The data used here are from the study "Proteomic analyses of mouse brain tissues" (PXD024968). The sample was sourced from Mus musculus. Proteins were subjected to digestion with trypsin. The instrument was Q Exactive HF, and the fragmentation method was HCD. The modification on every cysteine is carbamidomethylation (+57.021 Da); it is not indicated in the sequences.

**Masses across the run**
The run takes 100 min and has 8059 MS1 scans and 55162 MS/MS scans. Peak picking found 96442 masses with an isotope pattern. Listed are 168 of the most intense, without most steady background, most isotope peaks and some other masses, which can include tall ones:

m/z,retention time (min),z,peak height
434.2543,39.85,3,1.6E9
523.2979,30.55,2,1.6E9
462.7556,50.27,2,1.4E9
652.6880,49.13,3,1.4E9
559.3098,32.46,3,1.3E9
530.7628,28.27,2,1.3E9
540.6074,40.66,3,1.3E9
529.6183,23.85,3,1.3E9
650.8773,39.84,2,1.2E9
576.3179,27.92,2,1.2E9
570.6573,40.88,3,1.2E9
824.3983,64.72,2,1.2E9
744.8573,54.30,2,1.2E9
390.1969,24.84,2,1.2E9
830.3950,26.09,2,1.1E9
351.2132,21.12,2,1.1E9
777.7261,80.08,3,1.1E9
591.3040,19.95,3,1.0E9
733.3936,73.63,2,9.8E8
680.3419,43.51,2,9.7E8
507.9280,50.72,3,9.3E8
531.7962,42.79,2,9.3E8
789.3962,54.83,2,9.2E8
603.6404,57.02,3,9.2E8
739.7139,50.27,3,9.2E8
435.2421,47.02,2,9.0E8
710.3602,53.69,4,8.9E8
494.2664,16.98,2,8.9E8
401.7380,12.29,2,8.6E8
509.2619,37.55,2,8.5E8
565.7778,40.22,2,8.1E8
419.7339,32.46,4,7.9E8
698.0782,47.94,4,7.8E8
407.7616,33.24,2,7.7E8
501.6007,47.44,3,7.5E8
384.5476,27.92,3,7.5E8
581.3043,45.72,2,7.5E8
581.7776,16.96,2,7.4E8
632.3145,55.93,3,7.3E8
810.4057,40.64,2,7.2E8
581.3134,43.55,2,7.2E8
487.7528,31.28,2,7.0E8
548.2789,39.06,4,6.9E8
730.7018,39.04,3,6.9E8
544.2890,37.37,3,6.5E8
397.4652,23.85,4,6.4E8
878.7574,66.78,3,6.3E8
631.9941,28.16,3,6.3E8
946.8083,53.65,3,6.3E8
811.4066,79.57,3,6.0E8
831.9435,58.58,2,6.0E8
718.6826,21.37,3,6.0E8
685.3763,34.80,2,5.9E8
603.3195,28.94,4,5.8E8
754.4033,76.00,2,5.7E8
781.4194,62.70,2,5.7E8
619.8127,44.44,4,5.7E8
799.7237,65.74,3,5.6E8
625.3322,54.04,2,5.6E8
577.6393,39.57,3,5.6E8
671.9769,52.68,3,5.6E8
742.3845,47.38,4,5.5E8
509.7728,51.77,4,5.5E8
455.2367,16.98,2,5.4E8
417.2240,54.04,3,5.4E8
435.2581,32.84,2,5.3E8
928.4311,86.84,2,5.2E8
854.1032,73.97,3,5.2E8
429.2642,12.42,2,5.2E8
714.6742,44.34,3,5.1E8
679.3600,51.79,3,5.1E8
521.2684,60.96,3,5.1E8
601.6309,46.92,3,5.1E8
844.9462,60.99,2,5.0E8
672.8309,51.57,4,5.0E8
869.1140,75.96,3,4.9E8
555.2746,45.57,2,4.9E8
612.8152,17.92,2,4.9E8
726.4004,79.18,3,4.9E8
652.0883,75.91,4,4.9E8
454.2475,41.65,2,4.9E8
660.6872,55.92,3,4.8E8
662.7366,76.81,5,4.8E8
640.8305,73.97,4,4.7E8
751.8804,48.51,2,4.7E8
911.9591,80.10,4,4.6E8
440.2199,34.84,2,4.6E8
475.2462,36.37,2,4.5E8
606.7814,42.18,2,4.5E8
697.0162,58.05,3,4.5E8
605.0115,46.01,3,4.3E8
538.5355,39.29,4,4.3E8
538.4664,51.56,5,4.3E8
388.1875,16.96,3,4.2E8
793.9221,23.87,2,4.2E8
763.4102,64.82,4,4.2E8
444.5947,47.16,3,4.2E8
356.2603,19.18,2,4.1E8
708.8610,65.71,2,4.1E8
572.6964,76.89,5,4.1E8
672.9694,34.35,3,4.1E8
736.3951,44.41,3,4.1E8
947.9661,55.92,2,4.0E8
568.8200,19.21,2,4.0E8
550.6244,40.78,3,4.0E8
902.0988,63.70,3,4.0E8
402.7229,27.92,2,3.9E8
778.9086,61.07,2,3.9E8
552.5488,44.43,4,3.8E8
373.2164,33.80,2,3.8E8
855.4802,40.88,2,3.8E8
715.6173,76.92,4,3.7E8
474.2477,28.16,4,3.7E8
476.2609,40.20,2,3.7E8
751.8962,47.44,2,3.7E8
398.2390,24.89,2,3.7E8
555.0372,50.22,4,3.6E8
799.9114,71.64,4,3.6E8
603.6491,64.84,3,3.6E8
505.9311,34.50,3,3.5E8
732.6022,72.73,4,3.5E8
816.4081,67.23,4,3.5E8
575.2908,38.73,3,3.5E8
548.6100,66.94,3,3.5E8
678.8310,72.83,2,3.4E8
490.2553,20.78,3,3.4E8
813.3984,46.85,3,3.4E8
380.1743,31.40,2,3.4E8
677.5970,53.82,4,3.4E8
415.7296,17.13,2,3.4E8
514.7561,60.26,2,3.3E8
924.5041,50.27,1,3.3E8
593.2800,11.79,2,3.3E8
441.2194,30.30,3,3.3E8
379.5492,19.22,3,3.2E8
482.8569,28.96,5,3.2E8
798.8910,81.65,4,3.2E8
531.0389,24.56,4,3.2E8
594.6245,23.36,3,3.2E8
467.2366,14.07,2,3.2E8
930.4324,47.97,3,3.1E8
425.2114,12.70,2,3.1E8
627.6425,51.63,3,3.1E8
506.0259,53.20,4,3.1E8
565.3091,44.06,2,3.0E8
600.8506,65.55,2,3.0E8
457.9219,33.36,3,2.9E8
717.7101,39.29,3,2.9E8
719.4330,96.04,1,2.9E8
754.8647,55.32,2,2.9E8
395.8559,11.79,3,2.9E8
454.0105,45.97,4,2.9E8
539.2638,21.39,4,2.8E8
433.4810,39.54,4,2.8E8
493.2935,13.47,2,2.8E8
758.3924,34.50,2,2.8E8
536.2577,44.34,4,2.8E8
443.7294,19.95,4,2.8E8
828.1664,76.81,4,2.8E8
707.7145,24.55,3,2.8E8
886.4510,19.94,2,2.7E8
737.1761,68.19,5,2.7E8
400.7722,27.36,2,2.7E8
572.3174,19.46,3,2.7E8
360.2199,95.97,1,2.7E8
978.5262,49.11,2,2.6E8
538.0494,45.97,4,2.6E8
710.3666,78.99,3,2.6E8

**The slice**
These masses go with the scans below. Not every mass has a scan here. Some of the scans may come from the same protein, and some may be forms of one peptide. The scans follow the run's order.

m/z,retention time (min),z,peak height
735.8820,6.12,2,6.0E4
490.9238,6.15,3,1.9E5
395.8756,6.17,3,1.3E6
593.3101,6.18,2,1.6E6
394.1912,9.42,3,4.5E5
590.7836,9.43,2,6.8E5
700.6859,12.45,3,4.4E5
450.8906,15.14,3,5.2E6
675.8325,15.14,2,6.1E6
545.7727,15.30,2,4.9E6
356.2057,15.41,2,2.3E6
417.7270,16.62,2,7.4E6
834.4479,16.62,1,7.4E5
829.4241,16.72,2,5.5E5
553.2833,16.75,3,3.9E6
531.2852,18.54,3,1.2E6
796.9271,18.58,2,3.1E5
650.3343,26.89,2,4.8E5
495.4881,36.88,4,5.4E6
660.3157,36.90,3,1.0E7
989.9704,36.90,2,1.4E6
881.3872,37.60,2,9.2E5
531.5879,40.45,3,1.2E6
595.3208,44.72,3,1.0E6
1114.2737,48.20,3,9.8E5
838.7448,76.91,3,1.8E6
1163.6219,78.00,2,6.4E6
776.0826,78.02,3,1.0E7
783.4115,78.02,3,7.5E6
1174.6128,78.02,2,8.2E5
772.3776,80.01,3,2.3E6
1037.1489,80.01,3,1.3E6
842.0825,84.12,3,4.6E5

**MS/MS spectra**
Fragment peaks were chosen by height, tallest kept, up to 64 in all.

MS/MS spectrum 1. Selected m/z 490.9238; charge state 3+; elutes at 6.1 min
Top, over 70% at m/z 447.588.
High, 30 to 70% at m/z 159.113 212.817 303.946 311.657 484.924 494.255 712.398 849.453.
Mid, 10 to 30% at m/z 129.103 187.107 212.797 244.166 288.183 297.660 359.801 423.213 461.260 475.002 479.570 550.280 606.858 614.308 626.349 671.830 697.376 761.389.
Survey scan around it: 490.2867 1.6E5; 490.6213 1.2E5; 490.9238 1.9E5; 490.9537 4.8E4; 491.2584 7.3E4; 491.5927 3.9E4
ID: ERHAQASYRQPK, probability 90%
Peak identities: 129.103: y1-H2O, 244.166: y2, 311.657: b5(2+), 423.213: b3, 484.924: p-H2O(3+), 494.255: b4, 550.280: b9(2+), 614.308: b10(2+), 761.389: y6-NH3, 849.453: y7

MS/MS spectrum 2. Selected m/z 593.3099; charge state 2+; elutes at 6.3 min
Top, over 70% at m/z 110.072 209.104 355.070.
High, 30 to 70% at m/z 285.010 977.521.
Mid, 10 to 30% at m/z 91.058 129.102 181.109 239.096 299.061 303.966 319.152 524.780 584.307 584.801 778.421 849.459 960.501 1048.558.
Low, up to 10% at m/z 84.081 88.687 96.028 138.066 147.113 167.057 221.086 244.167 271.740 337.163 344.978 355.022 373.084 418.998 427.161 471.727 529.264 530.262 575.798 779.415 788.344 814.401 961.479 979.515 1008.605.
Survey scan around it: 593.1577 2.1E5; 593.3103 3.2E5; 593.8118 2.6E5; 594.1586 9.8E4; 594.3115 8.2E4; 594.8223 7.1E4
Compared with scan 1, this peptide measures about 285.14 Da lighter. Shared peaks include scan 1's y2 and y7. Shifted by that mass, divided by the ion's charge: that scan's b4 to 209.104 (b2 here), b10(2+) to 471.727 (b8(2+) here).
ID: HAQASYRQPK, probability 99%
Peak identities: 84.081: immonium K-NH3, 110.072: immonium H, 129.102: y1-H2O, 147.113: y1, 181.109: a2, 209.104: b2, 244.167: y2, 319.152: b3-H2O, 337.163: b3, 471.727: b8(2+), 524.780: y9(2+), 584.307: p-H2O(2+), 584.801: p-NH3(2+), 778.421: y6, 814.401: b7, 849.459: y7, 960.501: y8-NH3, 977.521: y8, 1048.558: y9

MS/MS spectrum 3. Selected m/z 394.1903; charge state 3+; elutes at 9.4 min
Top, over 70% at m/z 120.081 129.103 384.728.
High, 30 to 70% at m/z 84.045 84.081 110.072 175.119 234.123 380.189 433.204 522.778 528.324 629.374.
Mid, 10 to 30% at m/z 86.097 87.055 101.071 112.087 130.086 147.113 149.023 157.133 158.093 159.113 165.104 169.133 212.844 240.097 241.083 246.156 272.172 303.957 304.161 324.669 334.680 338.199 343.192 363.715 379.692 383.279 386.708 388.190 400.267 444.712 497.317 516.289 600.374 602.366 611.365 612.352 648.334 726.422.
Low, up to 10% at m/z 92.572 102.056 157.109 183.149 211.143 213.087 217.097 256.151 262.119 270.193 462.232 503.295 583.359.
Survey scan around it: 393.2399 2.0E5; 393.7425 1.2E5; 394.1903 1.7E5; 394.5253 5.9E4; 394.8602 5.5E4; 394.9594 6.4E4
ID: QEFQSKEER, probability 98%
Peak identities: 84.045: immonium E-H2O, 84.081: immonium K-NH3, 101.071: a1, 102.056: immonium E, 112.087: immonium R-NH3, 120.081: immonium F, 157.109: y1-H2O, 158.093: y1-NH3, 175.119: y1, 240.097: b2-H2O, 241.083: b2-NH3, 304.161: y2, 324.669: y5(2+), 379.692: y6-H2O(2+), 380.189: y6-NH3(2+), 388.190: p-H2O(3+), 433.204: y3, 462.232: y7(2+), 648.334: y5

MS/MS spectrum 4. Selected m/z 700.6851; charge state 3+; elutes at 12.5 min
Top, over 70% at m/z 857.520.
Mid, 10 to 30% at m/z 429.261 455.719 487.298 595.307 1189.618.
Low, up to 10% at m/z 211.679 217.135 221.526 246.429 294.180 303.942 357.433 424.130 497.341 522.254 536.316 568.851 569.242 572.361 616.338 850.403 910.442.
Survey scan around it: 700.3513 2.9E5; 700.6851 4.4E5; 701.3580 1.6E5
ID: none found

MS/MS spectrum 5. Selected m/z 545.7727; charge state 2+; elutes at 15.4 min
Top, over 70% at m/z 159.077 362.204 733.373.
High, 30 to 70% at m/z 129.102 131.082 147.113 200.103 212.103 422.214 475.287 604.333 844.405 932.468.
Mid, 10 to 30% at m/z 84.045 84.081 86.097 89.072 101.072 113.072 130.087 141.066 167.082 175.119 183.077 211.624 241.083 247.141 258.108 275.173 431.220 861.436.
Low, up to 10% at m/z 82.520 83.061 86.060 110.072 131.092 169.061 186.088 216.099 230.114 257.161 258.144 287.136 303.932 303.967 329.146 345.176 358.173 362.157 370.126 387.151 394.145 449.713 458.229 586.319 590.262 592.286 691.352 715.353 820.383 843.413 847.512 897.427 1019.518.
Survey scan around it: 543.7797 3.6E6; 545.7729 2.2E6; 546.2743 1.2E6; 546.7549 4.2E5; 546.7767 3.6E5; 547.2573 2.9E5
ID: ASAQEEISQK, probability 99%
Peak identities: 84.045: immonium E-H2O, 84.081: immonium K-NH3, 86.097: immonium L/I, 101.072: immonium Q, 129.102: y1-H2O, 130.087: y1-NH3, 131.082: a2, 141.066: b2-H2O, 147.113: y1, 159.077: b2, 200.103: internal AQ, 212.103: b3-H2O, 216.099: internal SQ, 230.114: b3, 257.161: y2-H2O, 258.108: internal QE, 258.144: y2-NH3, 275.173: y2, 287.136: internal SAQ, 329.146: internal AQE, 345.176: y3-NH3, 358.173: b4, 362.204: y3, 387.151: internal QEE, 422.214: y7-H2O(2+), 431.220: y7(2+), 458.229: y8-NH3(2+), 475.287: y4, 586.319: y5-H2O, 604.333: y5, 733.373: y6, 843.413: y7-H2O, 844.405: y7-NH3, 861.436: y7, 932.468: y8

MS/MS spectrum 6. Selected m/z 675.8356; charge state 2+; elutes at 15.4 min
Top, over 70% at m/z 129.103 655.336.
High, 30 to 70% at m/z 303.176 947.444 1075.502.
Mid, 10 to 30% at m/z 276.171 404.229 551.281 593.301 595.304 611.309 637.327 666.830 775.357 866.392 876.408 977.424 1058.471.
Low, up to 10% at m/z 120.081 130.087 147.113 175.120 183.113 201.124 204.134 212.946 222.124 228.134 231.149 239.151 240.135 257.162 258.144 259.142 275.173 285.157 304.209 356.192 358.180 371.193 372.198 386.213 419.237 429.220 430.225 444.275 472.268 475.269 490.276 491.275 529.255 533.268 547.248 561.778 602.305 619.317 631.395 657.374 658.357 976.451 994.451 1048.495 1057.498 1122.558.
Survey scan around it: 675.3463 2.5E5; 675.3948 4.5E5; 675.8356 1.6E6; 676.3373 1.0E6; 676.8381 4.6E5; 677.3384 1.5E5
ID: FKQATVEEDQR, probability 99%
Peak identities: 120.081: immonium F, 175.120: y1, 183.113: internal TV-H2O, 201.124: internal TV, 257.162: internal KQ, 259.142: b2-NH3, 276.171: b2, 303.176: y2, 404.229: b3, 475.269: b4, 529.255: y9-H2O(2+), 547.248: y4, 593.301: y10-H2O(2+), 602.305: y10(2+), 657.374: b6-H2O, 658.357: b6-NH3, 666.830: p-H2O(2+), 775.357: y6, 876.408: y7, 947.444: y8, 1048.495: b9, 1057.498: y9-H2O, 1058.471: y9-NH3, 1075.502: y9

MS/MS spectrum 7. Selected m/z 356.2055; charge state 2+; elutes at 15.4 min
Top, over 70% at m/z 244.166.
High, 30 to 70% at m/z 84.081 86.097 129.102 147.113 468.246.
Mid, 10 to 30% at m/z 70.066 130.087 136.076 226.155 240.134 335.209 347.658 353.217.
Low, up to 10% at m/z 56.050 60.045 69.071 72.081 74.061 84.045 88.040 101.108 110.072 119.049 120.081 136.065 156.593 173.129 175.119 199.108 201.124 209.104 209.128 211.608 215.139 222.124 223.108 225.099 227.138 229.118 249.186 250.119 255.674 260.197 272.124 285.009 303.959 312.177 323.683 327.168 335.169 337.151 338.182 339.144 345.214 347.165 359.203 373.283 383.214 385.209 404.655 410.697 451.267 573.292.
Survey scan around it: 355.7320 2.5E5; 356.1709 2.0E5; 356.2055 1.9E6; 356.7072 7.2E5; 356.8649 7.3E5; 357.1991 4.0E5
ID: SSPVPPK, probability 65%; alternatively other, probability 35%
Peak identities: 60.045: a1, 70.066: immonium P, 72.081: immonium V, 84.081: immonium K-NH3, 101.108: immonium K, 129.102: y1-H2O, 130.087: y1-NH3, 147.113: y1, 226.155: y2-H2O, 227.138: y2-NH3, 244.166: y2, 272.124: b3, 468.246: b5

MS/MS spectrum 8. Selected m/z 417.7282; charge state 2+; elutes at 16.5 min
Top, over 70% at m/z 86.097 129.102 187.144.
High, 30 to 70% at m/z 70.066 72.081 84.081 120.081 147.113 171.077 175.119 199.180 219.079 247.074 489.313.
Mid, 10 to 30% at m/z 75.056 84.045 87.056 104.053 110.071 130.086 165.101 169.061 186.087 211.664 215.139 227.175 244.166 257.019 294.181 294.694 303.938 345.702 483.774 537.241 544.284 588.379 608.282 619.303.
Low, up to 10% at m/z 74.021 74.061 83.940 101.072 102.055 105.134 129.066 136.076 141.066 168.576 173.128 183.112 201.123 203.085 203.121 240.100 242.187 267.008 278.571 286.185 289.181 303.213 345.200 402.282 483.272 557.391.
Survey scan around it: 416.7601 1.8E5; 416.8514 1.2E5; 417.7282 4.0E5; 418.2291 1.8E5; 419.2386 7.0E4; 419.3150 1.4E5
ID: DMVSVKR, probability 99%
Peak identities: 72.081: immonium V, 84.081: immonium K-NH3, 104.053: immonium M, 175.119: y1, 219.079: a2, 247.074: b2, 286.185: y2-NH3, 294.694: y5(2+), 303.213: y2, 402.282: y3, 489.313: y4, 588.379: y5

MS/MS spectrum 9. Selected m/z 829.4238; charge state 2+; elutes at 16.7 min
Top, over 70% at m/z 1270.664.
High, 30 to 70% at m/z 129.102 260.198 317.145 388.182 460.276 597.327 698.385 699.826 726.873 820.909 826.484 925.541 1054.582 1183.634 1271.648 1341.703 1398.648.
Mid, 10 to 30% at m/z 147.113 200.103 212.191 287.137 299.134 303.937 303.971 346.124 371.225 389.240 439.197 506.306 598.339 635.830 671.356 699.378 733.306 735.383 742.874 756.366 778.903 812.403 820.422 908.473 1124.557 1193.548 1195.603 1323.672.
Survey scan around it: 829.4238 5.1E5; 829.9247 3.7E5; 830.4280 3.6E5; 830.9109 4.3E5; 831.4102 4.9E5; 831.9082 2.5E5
ID: TSQASEEVKTHAEIK, probability 99%
Peak identities: 129.102: y1-H2O, 147.113: y1, 200.103: internal QA, 260.198: y2, 287.137: internal SQA, 299.134: b3-H2O, 317.145: b3, 346.124: internal SEE, 371.225: y3-H2O, 388.182: b4, 389.240: y3, 439.197: internal THAE, 460.276: y4, 597.327: y5, 635.830: y11(2+), 671.356: y12(2+), 698.385: y6, 699.826: b13(2+), 726.873: y13-NH3(2+), 733.306: b7, 735.383: y13(2+), 756.366: b14(2+), 778.903: y14(2+), 820.422: p-H2O(2+), 820.909: p-NH3(2+), 826.484: y7, 925.541: y8, 1054.582: y9, 1183.634: y10, 1270.664: y11, 1323.672: y12-H2O, 1341.703: y12, 1398.648: b13

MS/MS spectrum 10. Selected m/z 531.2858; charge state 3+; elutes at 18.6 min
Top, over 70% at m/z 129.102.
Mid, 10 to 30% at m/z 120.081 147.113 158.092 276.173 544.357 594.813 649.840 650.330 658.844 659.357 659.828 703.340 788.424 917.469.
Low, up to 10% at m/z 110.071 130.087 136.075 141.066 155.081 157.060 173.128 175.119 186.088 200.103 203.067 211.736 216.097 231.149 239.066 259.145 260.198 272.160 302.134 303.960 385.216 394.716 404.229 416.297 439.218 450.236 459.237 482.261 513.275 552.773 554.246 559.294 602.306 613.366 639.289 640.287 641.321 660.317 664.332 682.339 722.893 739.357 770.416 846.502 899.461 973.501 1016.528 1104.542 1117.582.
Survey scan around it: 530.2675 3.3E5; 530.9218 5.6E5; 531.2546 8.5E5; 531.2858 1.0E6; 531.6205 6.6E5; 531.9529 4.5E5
Against scan 6, this peptide measures about 241.18 Da heavier. The peaks in common include that scan's b2 and b3. Shifted by that mass: that scan's y1 to 416.297 (y3 here), y2 to 544.357 (y4 here), y4 to 788.424 (y6 here), y6 to 1016.528 (y8 here), y7 to 1117.582 (y9 here).
ID: FKQATVEEDQRIK, probability 99%
Peak identities: 120.081: immonium F, 129.102: y1-H2O, 130.087: y1-NH3, 147.113: y1, 200.103: internal QA, 259.145: b2-NH3, 260.198: y2, 272.160: internal ATV, 276.173: b2, 394.716: y6(2+), 404.229: b3, 416.297: y3, 450.236: y7-H2O(2+), 459.237: y7(2+), 482.261: y12(3+), 513.275: internal DQRI, 544.357: y4, 559.294: y9(2+), 594.813: y10(2+), 649.840: y11-H2O(2+), 650.330: y11-NH3(2+), 658.844: y11(2+), 722.893: y12(2+), 770.416: y6-H2O, 788.424: y6, 899.461: y7-H2O, 917.469: y7, 1016.528: y8, 1117.582: y9
Likely co-fragmented peptide: NASDVMYKKDYEK (3+, m/z 530.92): 186.088: b2, 439.218: y3, 554.246: y4, 682.339: y5, 973.501: y7, 1104.542: y8

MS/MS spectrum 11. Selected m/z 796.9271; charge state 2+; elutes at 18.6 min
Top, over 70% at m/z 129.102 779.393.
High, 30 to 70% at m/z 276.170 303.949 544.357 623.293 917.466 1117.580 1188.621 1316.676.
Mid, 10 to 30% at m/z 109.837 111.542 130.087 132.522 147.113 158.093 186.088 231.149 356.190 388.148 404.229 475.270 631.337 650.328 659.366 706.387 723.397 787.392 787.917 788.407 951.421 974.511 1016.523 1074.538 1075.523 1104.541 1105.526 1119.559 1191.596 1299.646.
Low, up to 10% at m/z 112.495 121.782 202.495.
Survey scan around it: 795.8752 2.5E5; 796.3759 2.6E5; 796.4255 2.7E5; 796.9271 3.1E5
ID: FKQATVEEDQRIK isolated at M+1, probability 99%
Peak identities: 129.102: y1-H2O, 130.087: y1-NH3, 147.113: y1, 276.170: b2, 404.229: b3, 475.270: b4, 544.357: y4, 650.328: y11-NH3(2+), 787.392: b7-NH3, 787.917: p-NH3(2+), 917.466: y7, 1016.523: y8, 1117.580: y9, 1188.621: y10, 1299.646: y11-NH3, 1316.676: y11

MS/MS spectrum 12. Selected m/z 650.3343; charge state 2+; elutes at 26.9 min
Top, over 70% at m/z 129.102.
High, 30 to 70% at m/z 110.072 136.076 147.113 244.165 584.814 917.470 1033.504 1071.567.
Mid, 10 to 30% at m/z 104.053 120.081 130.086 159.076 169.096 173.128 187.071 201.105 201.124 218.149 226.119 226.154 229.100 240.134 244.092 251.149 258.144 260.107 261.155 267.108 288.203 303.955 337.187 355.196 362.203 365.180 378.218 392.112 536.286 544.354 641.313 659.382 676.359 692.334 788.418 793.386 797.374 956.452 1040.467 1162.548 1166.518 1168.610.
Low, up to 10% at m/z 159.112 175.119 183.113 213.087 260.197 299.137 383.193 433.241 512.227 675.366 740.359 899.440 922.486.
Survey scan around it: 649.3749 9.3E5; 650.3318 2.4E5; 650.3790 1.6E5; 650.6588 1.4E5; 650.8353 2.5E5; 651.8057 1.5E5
ID: MPPGEIKVDDAK, probability 85%; alternatively other, probability 15%
Peak identities: 104.053: immonium M, 129.102: y1-H2O, 130.086: y1-NH3, 147.113: y1, 201.105: a2, 201.124: y2-NH3, 218.149: y2, 229.100: b2, 536.286: y10(2+), 584.814: y11(2+), 675.366: y6, 1071.567: y10, 1168.610: y11
Likely co-fragmented peptide: [Gln->pyro-Glu]-QATVEEDQRIK (2+, m/z 650.33): 260.197: y2, 383.193: b4, 544.354: y4, 659.382: y5, 917.470: y7, 1040.467: b9

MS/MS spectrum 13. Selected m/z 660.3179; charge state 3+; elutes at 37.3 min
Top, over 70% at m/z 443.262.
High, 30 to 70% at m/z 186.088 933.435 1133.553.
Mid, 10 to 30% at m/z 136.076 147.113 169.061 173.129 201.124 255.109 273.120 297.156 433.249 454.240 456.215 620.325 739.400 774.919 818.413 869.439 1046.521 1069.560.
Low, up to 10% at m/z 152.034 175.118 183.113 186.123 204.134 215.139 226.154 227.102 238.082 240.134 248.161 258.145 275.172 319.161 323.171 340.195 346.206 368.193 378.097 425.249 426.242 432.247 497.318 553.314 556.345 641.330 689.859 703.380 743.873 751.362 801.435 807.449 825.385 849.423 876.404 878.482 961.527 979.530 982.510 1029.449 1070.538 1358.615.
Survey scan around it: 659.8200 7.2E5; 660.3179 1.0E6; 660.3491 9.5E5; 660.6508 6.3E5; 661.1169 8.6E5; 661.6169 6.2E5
ID: LSEYKSELDYMSKEEK, probability 99%
Peak identities: 136.076: immonium Y, 147.113: y1, 173.129: a2, 183.113: b2-H2O, 201.124: b2, 258.145: y2-H2O, 620.325: y5, 743.873: y12(2+), 751.362: y6, 825.385: y13(2+), 933.435: y15(2+), 1029.449: y8, 1358.615: y11

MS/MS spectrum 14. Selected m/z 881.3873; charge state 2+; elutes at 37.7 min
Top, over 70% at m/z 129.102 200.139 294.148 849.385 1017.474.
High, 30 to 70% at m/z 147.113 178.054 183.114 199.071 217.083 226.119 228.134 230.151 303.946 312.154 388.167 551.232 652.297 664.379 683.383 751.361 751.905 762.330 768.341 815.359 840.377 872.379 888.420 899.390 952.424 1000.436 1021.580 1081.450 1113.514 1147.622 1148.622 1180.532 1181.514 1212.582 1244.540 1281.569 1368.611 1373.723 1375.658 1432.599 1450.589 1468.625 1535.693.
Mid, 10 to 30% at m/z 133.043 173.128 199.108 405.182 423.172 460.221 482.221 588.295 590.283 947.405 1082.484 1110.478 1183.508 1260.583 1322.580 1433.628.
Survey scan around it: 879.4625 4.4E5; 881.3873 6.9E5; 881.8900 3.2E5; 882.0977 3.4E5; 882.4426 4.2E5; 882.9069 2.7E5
ID: ESLSTYEHYASAEM[Oxidation]K, probability 99%
Peak identities: 129.102: y1-H2O, 147.113: y1, 199.071: b2-H2O, 217.083: b2, 230.151: y2-CH4SO, 294.148: y2, 312.154: b3-H2O, 405.182: y3-H2O, 652.297: y6, 751.361: y7-CH4SO, 815.359: y7, 849.385: p-CH4SO(2+), 872.379: p-H2O(2+), 888.420: y8-CH4SO, 947.405: b8, 952.424: y8, 1081.450: y9, 1082.484: a9, 1110.478: b9, 1180.532: y10-CH4SO, 1181.514: b10, 1244.540: y10, 1281.569: y11-CH4SO, 1368.611: y12-CH4SO, 1432.599: y12, 1450.589: b13-H2O, 1468.625: b13
Likely co-fragmented peptide: NICYVITHGDAKDQE (2+, m/z 881.91): 228.134: b2, 388.167: b3, 551.232: b4, 590.283: y5, 762.330: y7, 899.390: y8, 1000.436: y9, 1113.514: y10, 1212.582: y11, 1375.658: y12

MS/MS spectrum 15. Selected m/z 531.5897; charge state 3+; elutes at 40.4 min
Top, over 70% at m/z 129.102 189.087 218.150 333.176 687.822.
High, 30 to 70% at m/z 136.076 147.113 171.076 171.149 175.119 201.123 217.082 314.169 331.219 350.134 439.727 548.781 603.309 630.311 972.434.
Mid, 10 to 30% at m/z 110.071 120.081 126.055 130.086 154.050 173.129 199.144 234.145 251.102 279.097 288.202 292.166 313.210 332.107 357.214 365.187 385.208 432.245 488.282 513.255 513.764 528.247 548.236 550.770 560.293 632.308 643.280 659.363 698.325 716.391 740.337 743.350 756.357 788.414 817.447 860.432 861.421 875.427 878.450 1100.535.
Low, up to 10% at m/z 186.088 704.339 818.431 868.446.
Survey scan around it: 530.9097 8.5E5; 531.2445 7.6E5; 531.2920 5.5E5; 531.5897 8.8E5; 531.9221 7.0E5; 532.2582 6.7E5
Compared with scan 13, this peptide measures about 386.18 Da lighter. Shared peaks include that scan's b2 and y1. Shifted by that mass, divided by the ion's charge: that scan's y5 to 234.145 (y2 here), y6 to 365.187 (y3 here), y11 to 972.434 (y8 here), y12(2+) to 550.770 (y9(2+) here), y13(2+) to 632.308 (y10(2+) here).
ID: LSEYKSELDYMSK, probability 99%
Peak identities: 129.102: y1-H2O, 130.086: y1-NH3, 136.076: immonium Y, 147.113: y1, 173.129: a2, 201.123: b2, 234.145: y2, 365.187: y3, 528.247: y4, 550.770: y9(2+), 603.309: b5-H2O, 632.308: y10(2+), 643.280: y5, 687.822: y11-H2O(2+), 740.337: y12(2+), 756.357: y6, 972.434: y8, 1100.535: y9

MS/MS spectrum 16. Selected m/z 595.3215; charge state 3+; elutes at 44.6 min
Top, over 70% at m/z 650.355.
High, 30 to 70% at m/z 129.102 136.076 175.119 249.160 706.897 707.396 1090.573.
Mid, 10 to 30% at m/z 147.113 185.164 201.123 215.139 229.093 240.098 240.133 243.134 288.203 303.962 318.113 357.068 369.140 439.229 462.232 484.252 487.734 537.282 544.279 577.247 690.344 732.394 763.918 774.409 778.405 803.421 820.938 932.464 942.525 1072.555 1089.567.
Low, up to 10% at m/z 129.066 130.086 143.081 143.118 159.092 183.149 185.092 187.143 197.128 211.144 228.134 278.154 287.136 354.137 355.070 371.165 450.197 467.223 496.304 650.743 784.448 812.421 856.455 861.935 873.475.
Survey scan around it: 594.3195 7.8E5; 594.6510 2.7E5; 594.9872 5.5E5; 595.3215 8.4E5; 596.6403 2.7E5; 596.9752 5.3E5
ID: no confident match

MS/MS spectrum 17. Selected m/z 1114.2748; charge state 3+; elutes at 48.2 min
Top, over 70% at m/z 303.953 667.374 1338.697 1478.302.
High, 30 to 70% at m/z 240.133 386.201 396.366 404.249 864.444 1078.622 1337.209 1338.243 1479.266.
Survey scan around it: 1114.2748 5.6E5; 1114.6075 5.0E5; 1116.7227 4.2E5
ID: KQEPIAPESISSKPVIVTGLRDTTVSSDSVAK isolated at M+1, probability 60%; alternatively other, probability 40%
Peak identities: 240.133: b2-NH3, 386.201: b3, 404.249: y4, 667.374: b6, 1337.209: y26(2+)

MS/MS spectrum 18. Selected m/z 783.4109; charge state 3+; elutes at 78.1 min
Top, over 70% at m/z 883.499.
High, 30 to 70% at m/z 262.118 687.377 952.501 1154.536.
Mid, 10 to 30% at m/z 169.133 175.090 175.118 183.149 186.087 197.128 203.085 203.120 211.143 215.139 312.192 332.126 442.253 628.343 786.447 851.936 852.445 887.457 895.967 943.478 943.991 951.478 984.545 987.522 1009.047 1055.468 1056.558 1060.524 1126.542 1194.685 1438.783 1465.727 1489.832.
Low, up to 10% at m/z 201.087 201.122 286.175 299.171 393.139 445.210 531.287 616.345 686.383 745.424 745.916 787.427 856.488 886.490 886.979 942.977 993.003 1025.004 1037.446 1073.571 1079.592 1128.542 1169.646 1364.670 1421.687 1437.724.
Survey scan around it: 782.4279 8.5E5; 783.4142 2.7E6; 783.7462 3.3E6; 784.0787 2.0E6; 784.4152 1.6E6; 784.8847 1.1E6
ID: MAEILSGTETVPLTPVAQEALR with a sodium ion in place of a proton (+21.982 Da) (unlocalised), probability 90%
Peak identities: 169.133: internal VP-CO, 175.090: a2, 175.118: y1, 183.149: internal PL-CO, 197.128: internal VP, 201.087: internal AE, 201.122: internal LS, 203.085: b2, 211.143: internal PL, 215.139: internal LT, 299.171: internal VAQ, 312.192: internal PLT, 332.126: b3, 442.253: y8(2+), 445.210: b4, 616.345: y5, 687.377: y6, 786.447: y7, 852.445: y16(2+), 883.499: y8, 887.457: y17-NH3(2+), 895.967: y17(2+), 943.991: y18-NH3(2+), 952.501: y18(2+), 984.545: y9, 1009.047: y19(2+), 1037.446: b10-H2O, 1055.468: b10, 1073.571: y20(2+), 1126.542: a11, 1154.536: b11, 1194.685: y11, 1364.670: b13, 1437.724: a14, 1465.727: b14

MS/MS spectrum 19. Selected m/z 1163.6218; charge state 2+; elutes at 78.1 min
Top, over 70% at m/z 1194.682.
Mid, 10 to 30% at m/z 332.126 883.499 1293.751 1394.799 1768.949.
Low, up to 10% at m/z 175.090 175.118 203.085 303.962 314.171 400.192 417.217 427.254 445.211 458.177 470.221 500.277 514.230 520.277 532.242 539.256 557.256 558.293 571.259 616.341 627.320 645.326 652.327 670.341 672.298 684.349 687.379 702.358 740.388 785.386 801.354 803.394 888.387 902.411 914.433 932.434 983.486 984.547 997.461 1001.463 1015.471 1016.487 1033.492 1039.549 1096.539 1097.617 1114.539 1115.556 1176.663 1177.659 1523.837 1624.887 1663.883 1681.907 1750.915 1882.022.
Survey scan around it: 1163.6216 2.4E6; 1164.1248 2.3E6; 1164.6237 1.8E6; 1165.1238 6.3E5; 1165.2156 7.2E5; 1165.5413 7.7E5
Relative to scan 18, this peptide measures about 21.98 Da lighter. Recurring here: that scan's b3, b4, y1, y5, y6, y8, y9 and y11. Moved by the same mass: scan 18's b10 to 1033.492.
ID: MAEILSGTETVPLTPVAQEALR, probability 99%
Peak identities: 175.090: a2, 175.118: y1, 203.085: b2, 314.171: internal AEI, 332.126: b3, 417.217: a4, 427.254: internal AEIL, 445.211: b4, 558.293: b5, 616.341: y5, 627.320: b6-H2O, 645.326: b6, 687.379: y6, 785.386: b8-H2O, 803.394: b8, 883.499: y8, 914.433: b9-H2O, 932.434: b9, 984.547: y9, 1015.471: b10-H2O, 1033.492: b10, 1114.539: b11-H2O, 1176.663: y11-H2O, 1177.659: y11-NH3, 1194.682: y11, 1293.751: y12, 1394.799: y13, 1523.837: y14, 1624.887: y15, 1663.883: y16-H2O, 1681.907: y16, 1750.915: y17-H2O, 1768.949: y17, 1882.022: y18

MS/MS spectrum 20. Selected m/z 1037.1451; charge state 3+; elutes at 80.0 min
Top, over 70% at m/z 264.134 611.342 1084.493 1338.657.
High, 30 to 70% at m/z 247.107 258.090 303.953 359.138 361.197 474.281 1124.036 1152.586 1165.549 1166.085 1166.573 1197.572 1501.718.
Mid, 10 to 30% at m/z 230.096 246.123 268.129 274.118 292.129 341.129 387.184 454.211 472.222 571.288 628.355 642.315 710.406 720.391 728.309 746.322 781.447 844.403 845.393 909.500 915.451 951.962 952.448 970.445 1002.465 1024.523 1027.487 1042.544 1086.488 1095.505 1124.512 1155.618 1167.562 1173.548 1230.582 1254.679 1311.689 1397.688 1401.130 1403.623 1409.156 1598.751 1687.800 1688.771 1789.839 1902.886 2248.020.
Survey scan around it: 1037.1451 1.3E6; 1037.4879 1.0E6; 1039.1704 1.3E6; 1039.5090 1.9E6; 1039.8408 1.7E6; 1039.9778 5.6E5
ID: QYPCTLVGTWNTWYGEQDQAVHLWR isolated at M+1, probability 45%; alternatively QYPCTLVGTWN[Deamidated]TWYGEQDQAVHLWR, probability 20%; alternatively other, probability 35%
Peak identities, taking the likeliest candidate: 230.096: internal PC-CO, 258.090: internal PC, 264.134: a2, 274.118: b2-H2O, 292.129: b2, 341.129: internal PCT-H2O, 359.138: internal PCT, 361.197: y2, 472.222: internal PCTL, 474.281: y3, 571.288: internal PCTLV, 611.342: y4, 710.406: y5, 746.322: b6-NH3, 781.447: y6, 844.403: y13(2+), 845.393: b7-NH3, 909.500: y7, 951.962: y15(2+), 1002.465: b9-H2O, 1024.523: y8, 1086.488: y17-H2O(2+), 1095.505: y17(2+), 1124.036: y18(2+), 1152.586: y9, 1173.548: y19(2+), 1338.657: y11, 1403.623: b12-H2O, 1409.156: y23(2+), 1501.718: y12, 1687.800: y13, 1902.886: y15

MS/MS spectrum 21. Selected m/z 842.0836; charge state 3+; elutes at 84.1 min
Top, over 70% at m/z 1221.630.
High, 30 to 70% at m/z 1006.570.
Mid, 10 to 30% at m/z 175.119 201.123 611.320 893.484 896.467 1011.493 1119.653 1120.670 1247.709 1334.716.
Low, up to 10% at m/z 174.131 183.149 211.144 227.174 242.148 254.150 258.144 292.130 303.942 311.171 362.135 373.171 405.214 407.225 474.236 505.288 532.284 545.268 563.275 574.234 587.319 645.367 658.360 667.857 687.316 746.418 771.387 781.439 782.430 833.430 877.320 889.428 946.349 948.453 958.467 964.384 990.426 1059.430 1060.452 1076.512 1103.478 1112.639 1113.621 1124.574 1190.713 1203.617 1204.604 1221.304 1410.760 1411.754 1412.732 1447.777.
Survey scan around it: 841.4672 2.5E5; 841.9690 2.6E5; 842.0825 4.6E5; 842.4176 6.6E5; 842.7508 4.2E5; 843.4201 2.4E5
ID: SLGDMSDEELLLPIDDYLAMKR, probability 99%
Peak identities: 175.119: y1, 183.149: internal LP-CO, 201.123: b2, 211.144: internal LP, 227.174: internal LL, 258.144: b3, 373.171: b4, 505.288: y4, 611.320: y10(2+), 667.857: y11(2+), 781.439: y6, 896.467: y7, 946.349: b9-H2O, 1011.493: y8, 1059.430: b10-H2O, 1124.574: y9, 1203.617: y10-H2O, 1204.604: y10-NH3, 1221.630: y10, 1334.716: y11, 1447.777: y12
Likely co-fragmented peptide: ASLYGAILFTLQQTR (2+, m/z 841.47): 532.284: y4, 645.367: y5, 746.418: y6, 893.484: y7, 1006.570: y8, 1119.653: y9, 1247.709: y11

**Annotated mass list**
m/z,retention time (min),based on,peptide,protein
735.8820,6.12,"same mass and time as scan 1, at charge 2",ERHAQASYRQPK,Ttn
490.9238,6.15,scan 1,ERHAQASYRQPK,Ttn
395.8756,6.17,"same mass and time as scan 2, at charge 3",HAQASYRQPK,Ttn
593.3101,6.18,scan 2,HAQASYRQPK,Ttn
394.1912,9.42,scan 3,QEFQSKEER,Ttn
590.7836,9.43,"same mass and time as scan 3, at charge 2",QEFQSKEER,Ttn
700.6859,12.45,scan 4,unassigned,-
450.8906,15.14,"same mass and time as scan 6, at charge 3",FKQATVEEDQR,Ttn
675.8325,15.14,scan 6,FKQATVEEDQR,Ttn
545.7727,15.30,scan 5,ASAQEEISQK,Ttn
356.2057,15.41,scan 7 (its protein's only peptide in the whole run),SSPVPPK (uncertain),"Rnd1, if the peptide is right (rests on one peptide)"
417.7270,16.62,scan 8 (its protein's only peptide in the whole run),DMVSVKR,Gars1 (rests on one peptide)
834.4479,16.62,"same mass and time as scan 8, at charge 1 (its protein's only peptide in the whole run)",DMVSVKR,Gars1 (rests on one peptide)
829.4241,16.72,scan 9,TSQASEEVKTHAEIK,Ttn
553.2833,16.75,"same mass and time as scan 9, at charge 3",TSQASEEVKTHAEIK,Ttn
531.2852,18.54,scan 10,FKQATVEEDQRIK,Ttn
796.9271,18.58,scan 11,FKQATVEEDQRIK isolated at M+1,Ttn
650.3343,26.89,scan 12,MPPGEIKVDDAK,Ndufs2
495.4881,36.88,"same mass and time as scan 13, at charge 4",LSEYKSELDYMSKEEK,Ttn
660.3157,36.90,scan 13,LSEYKSELDYMSKEEK,Ttn
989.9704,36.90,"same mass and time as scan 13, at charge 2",LSEYKSELDYMSKEEK,Ttn
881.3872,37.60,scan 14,ESLSTYEHYASAEM[Oxidation]K,Ttn
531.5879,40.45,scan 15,LSEYKSELDYMSK,Ttn
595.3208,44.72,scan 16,unassigned,-
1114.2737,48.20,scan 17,KQEPIAPESISSKPVIVTGLRDTTVSSDSVAK isolated at M+1 (uncertain),"Ttn, if the peptide is right"
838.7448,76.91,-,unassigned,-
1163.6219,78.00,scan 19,MAEILSGTETVPLTPVAQEALR,Ttn
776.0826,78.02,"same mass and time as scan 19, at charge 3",MAEILSGTETVPLTPVAQEALR,Ttn
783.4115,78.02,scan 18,MAEILSGTETVPLTPVAQEALR + a sodium ion in place of a proton (+21.982 Da) (site open),Ttn
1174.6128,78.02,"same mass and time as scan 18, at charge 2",MAEILSGTETVPLTPVAQEALR + a sodium ion in place of a proton (+21.982 Da) (site open),Ttn
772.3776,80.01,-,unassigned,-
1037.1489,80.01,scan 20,QYPCTLVGTWNTWYGEQDQAVHLWR isolated at M+1 (only a guess),"Nipsnap2, if the peptide is right"
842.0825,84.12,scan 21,SLGDMSDEELLLPIDDYLAMKR,Ttn

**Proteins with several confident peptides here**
- Scans 1, 2, 3, 5, 6, 9, 10, 11, 13, 14, 15, 18, 19 and 21: 12 peptides of Titin (Ttn, A2ASS6). These scans cover residues 33681-33689, 33703-33724, 33768-33780, 33875-33896, 33969-33980, 34004-34019, 34312-34326, 34755-34764 and 34817-34831 of its 35213 residues. Scan 17 may belong here too.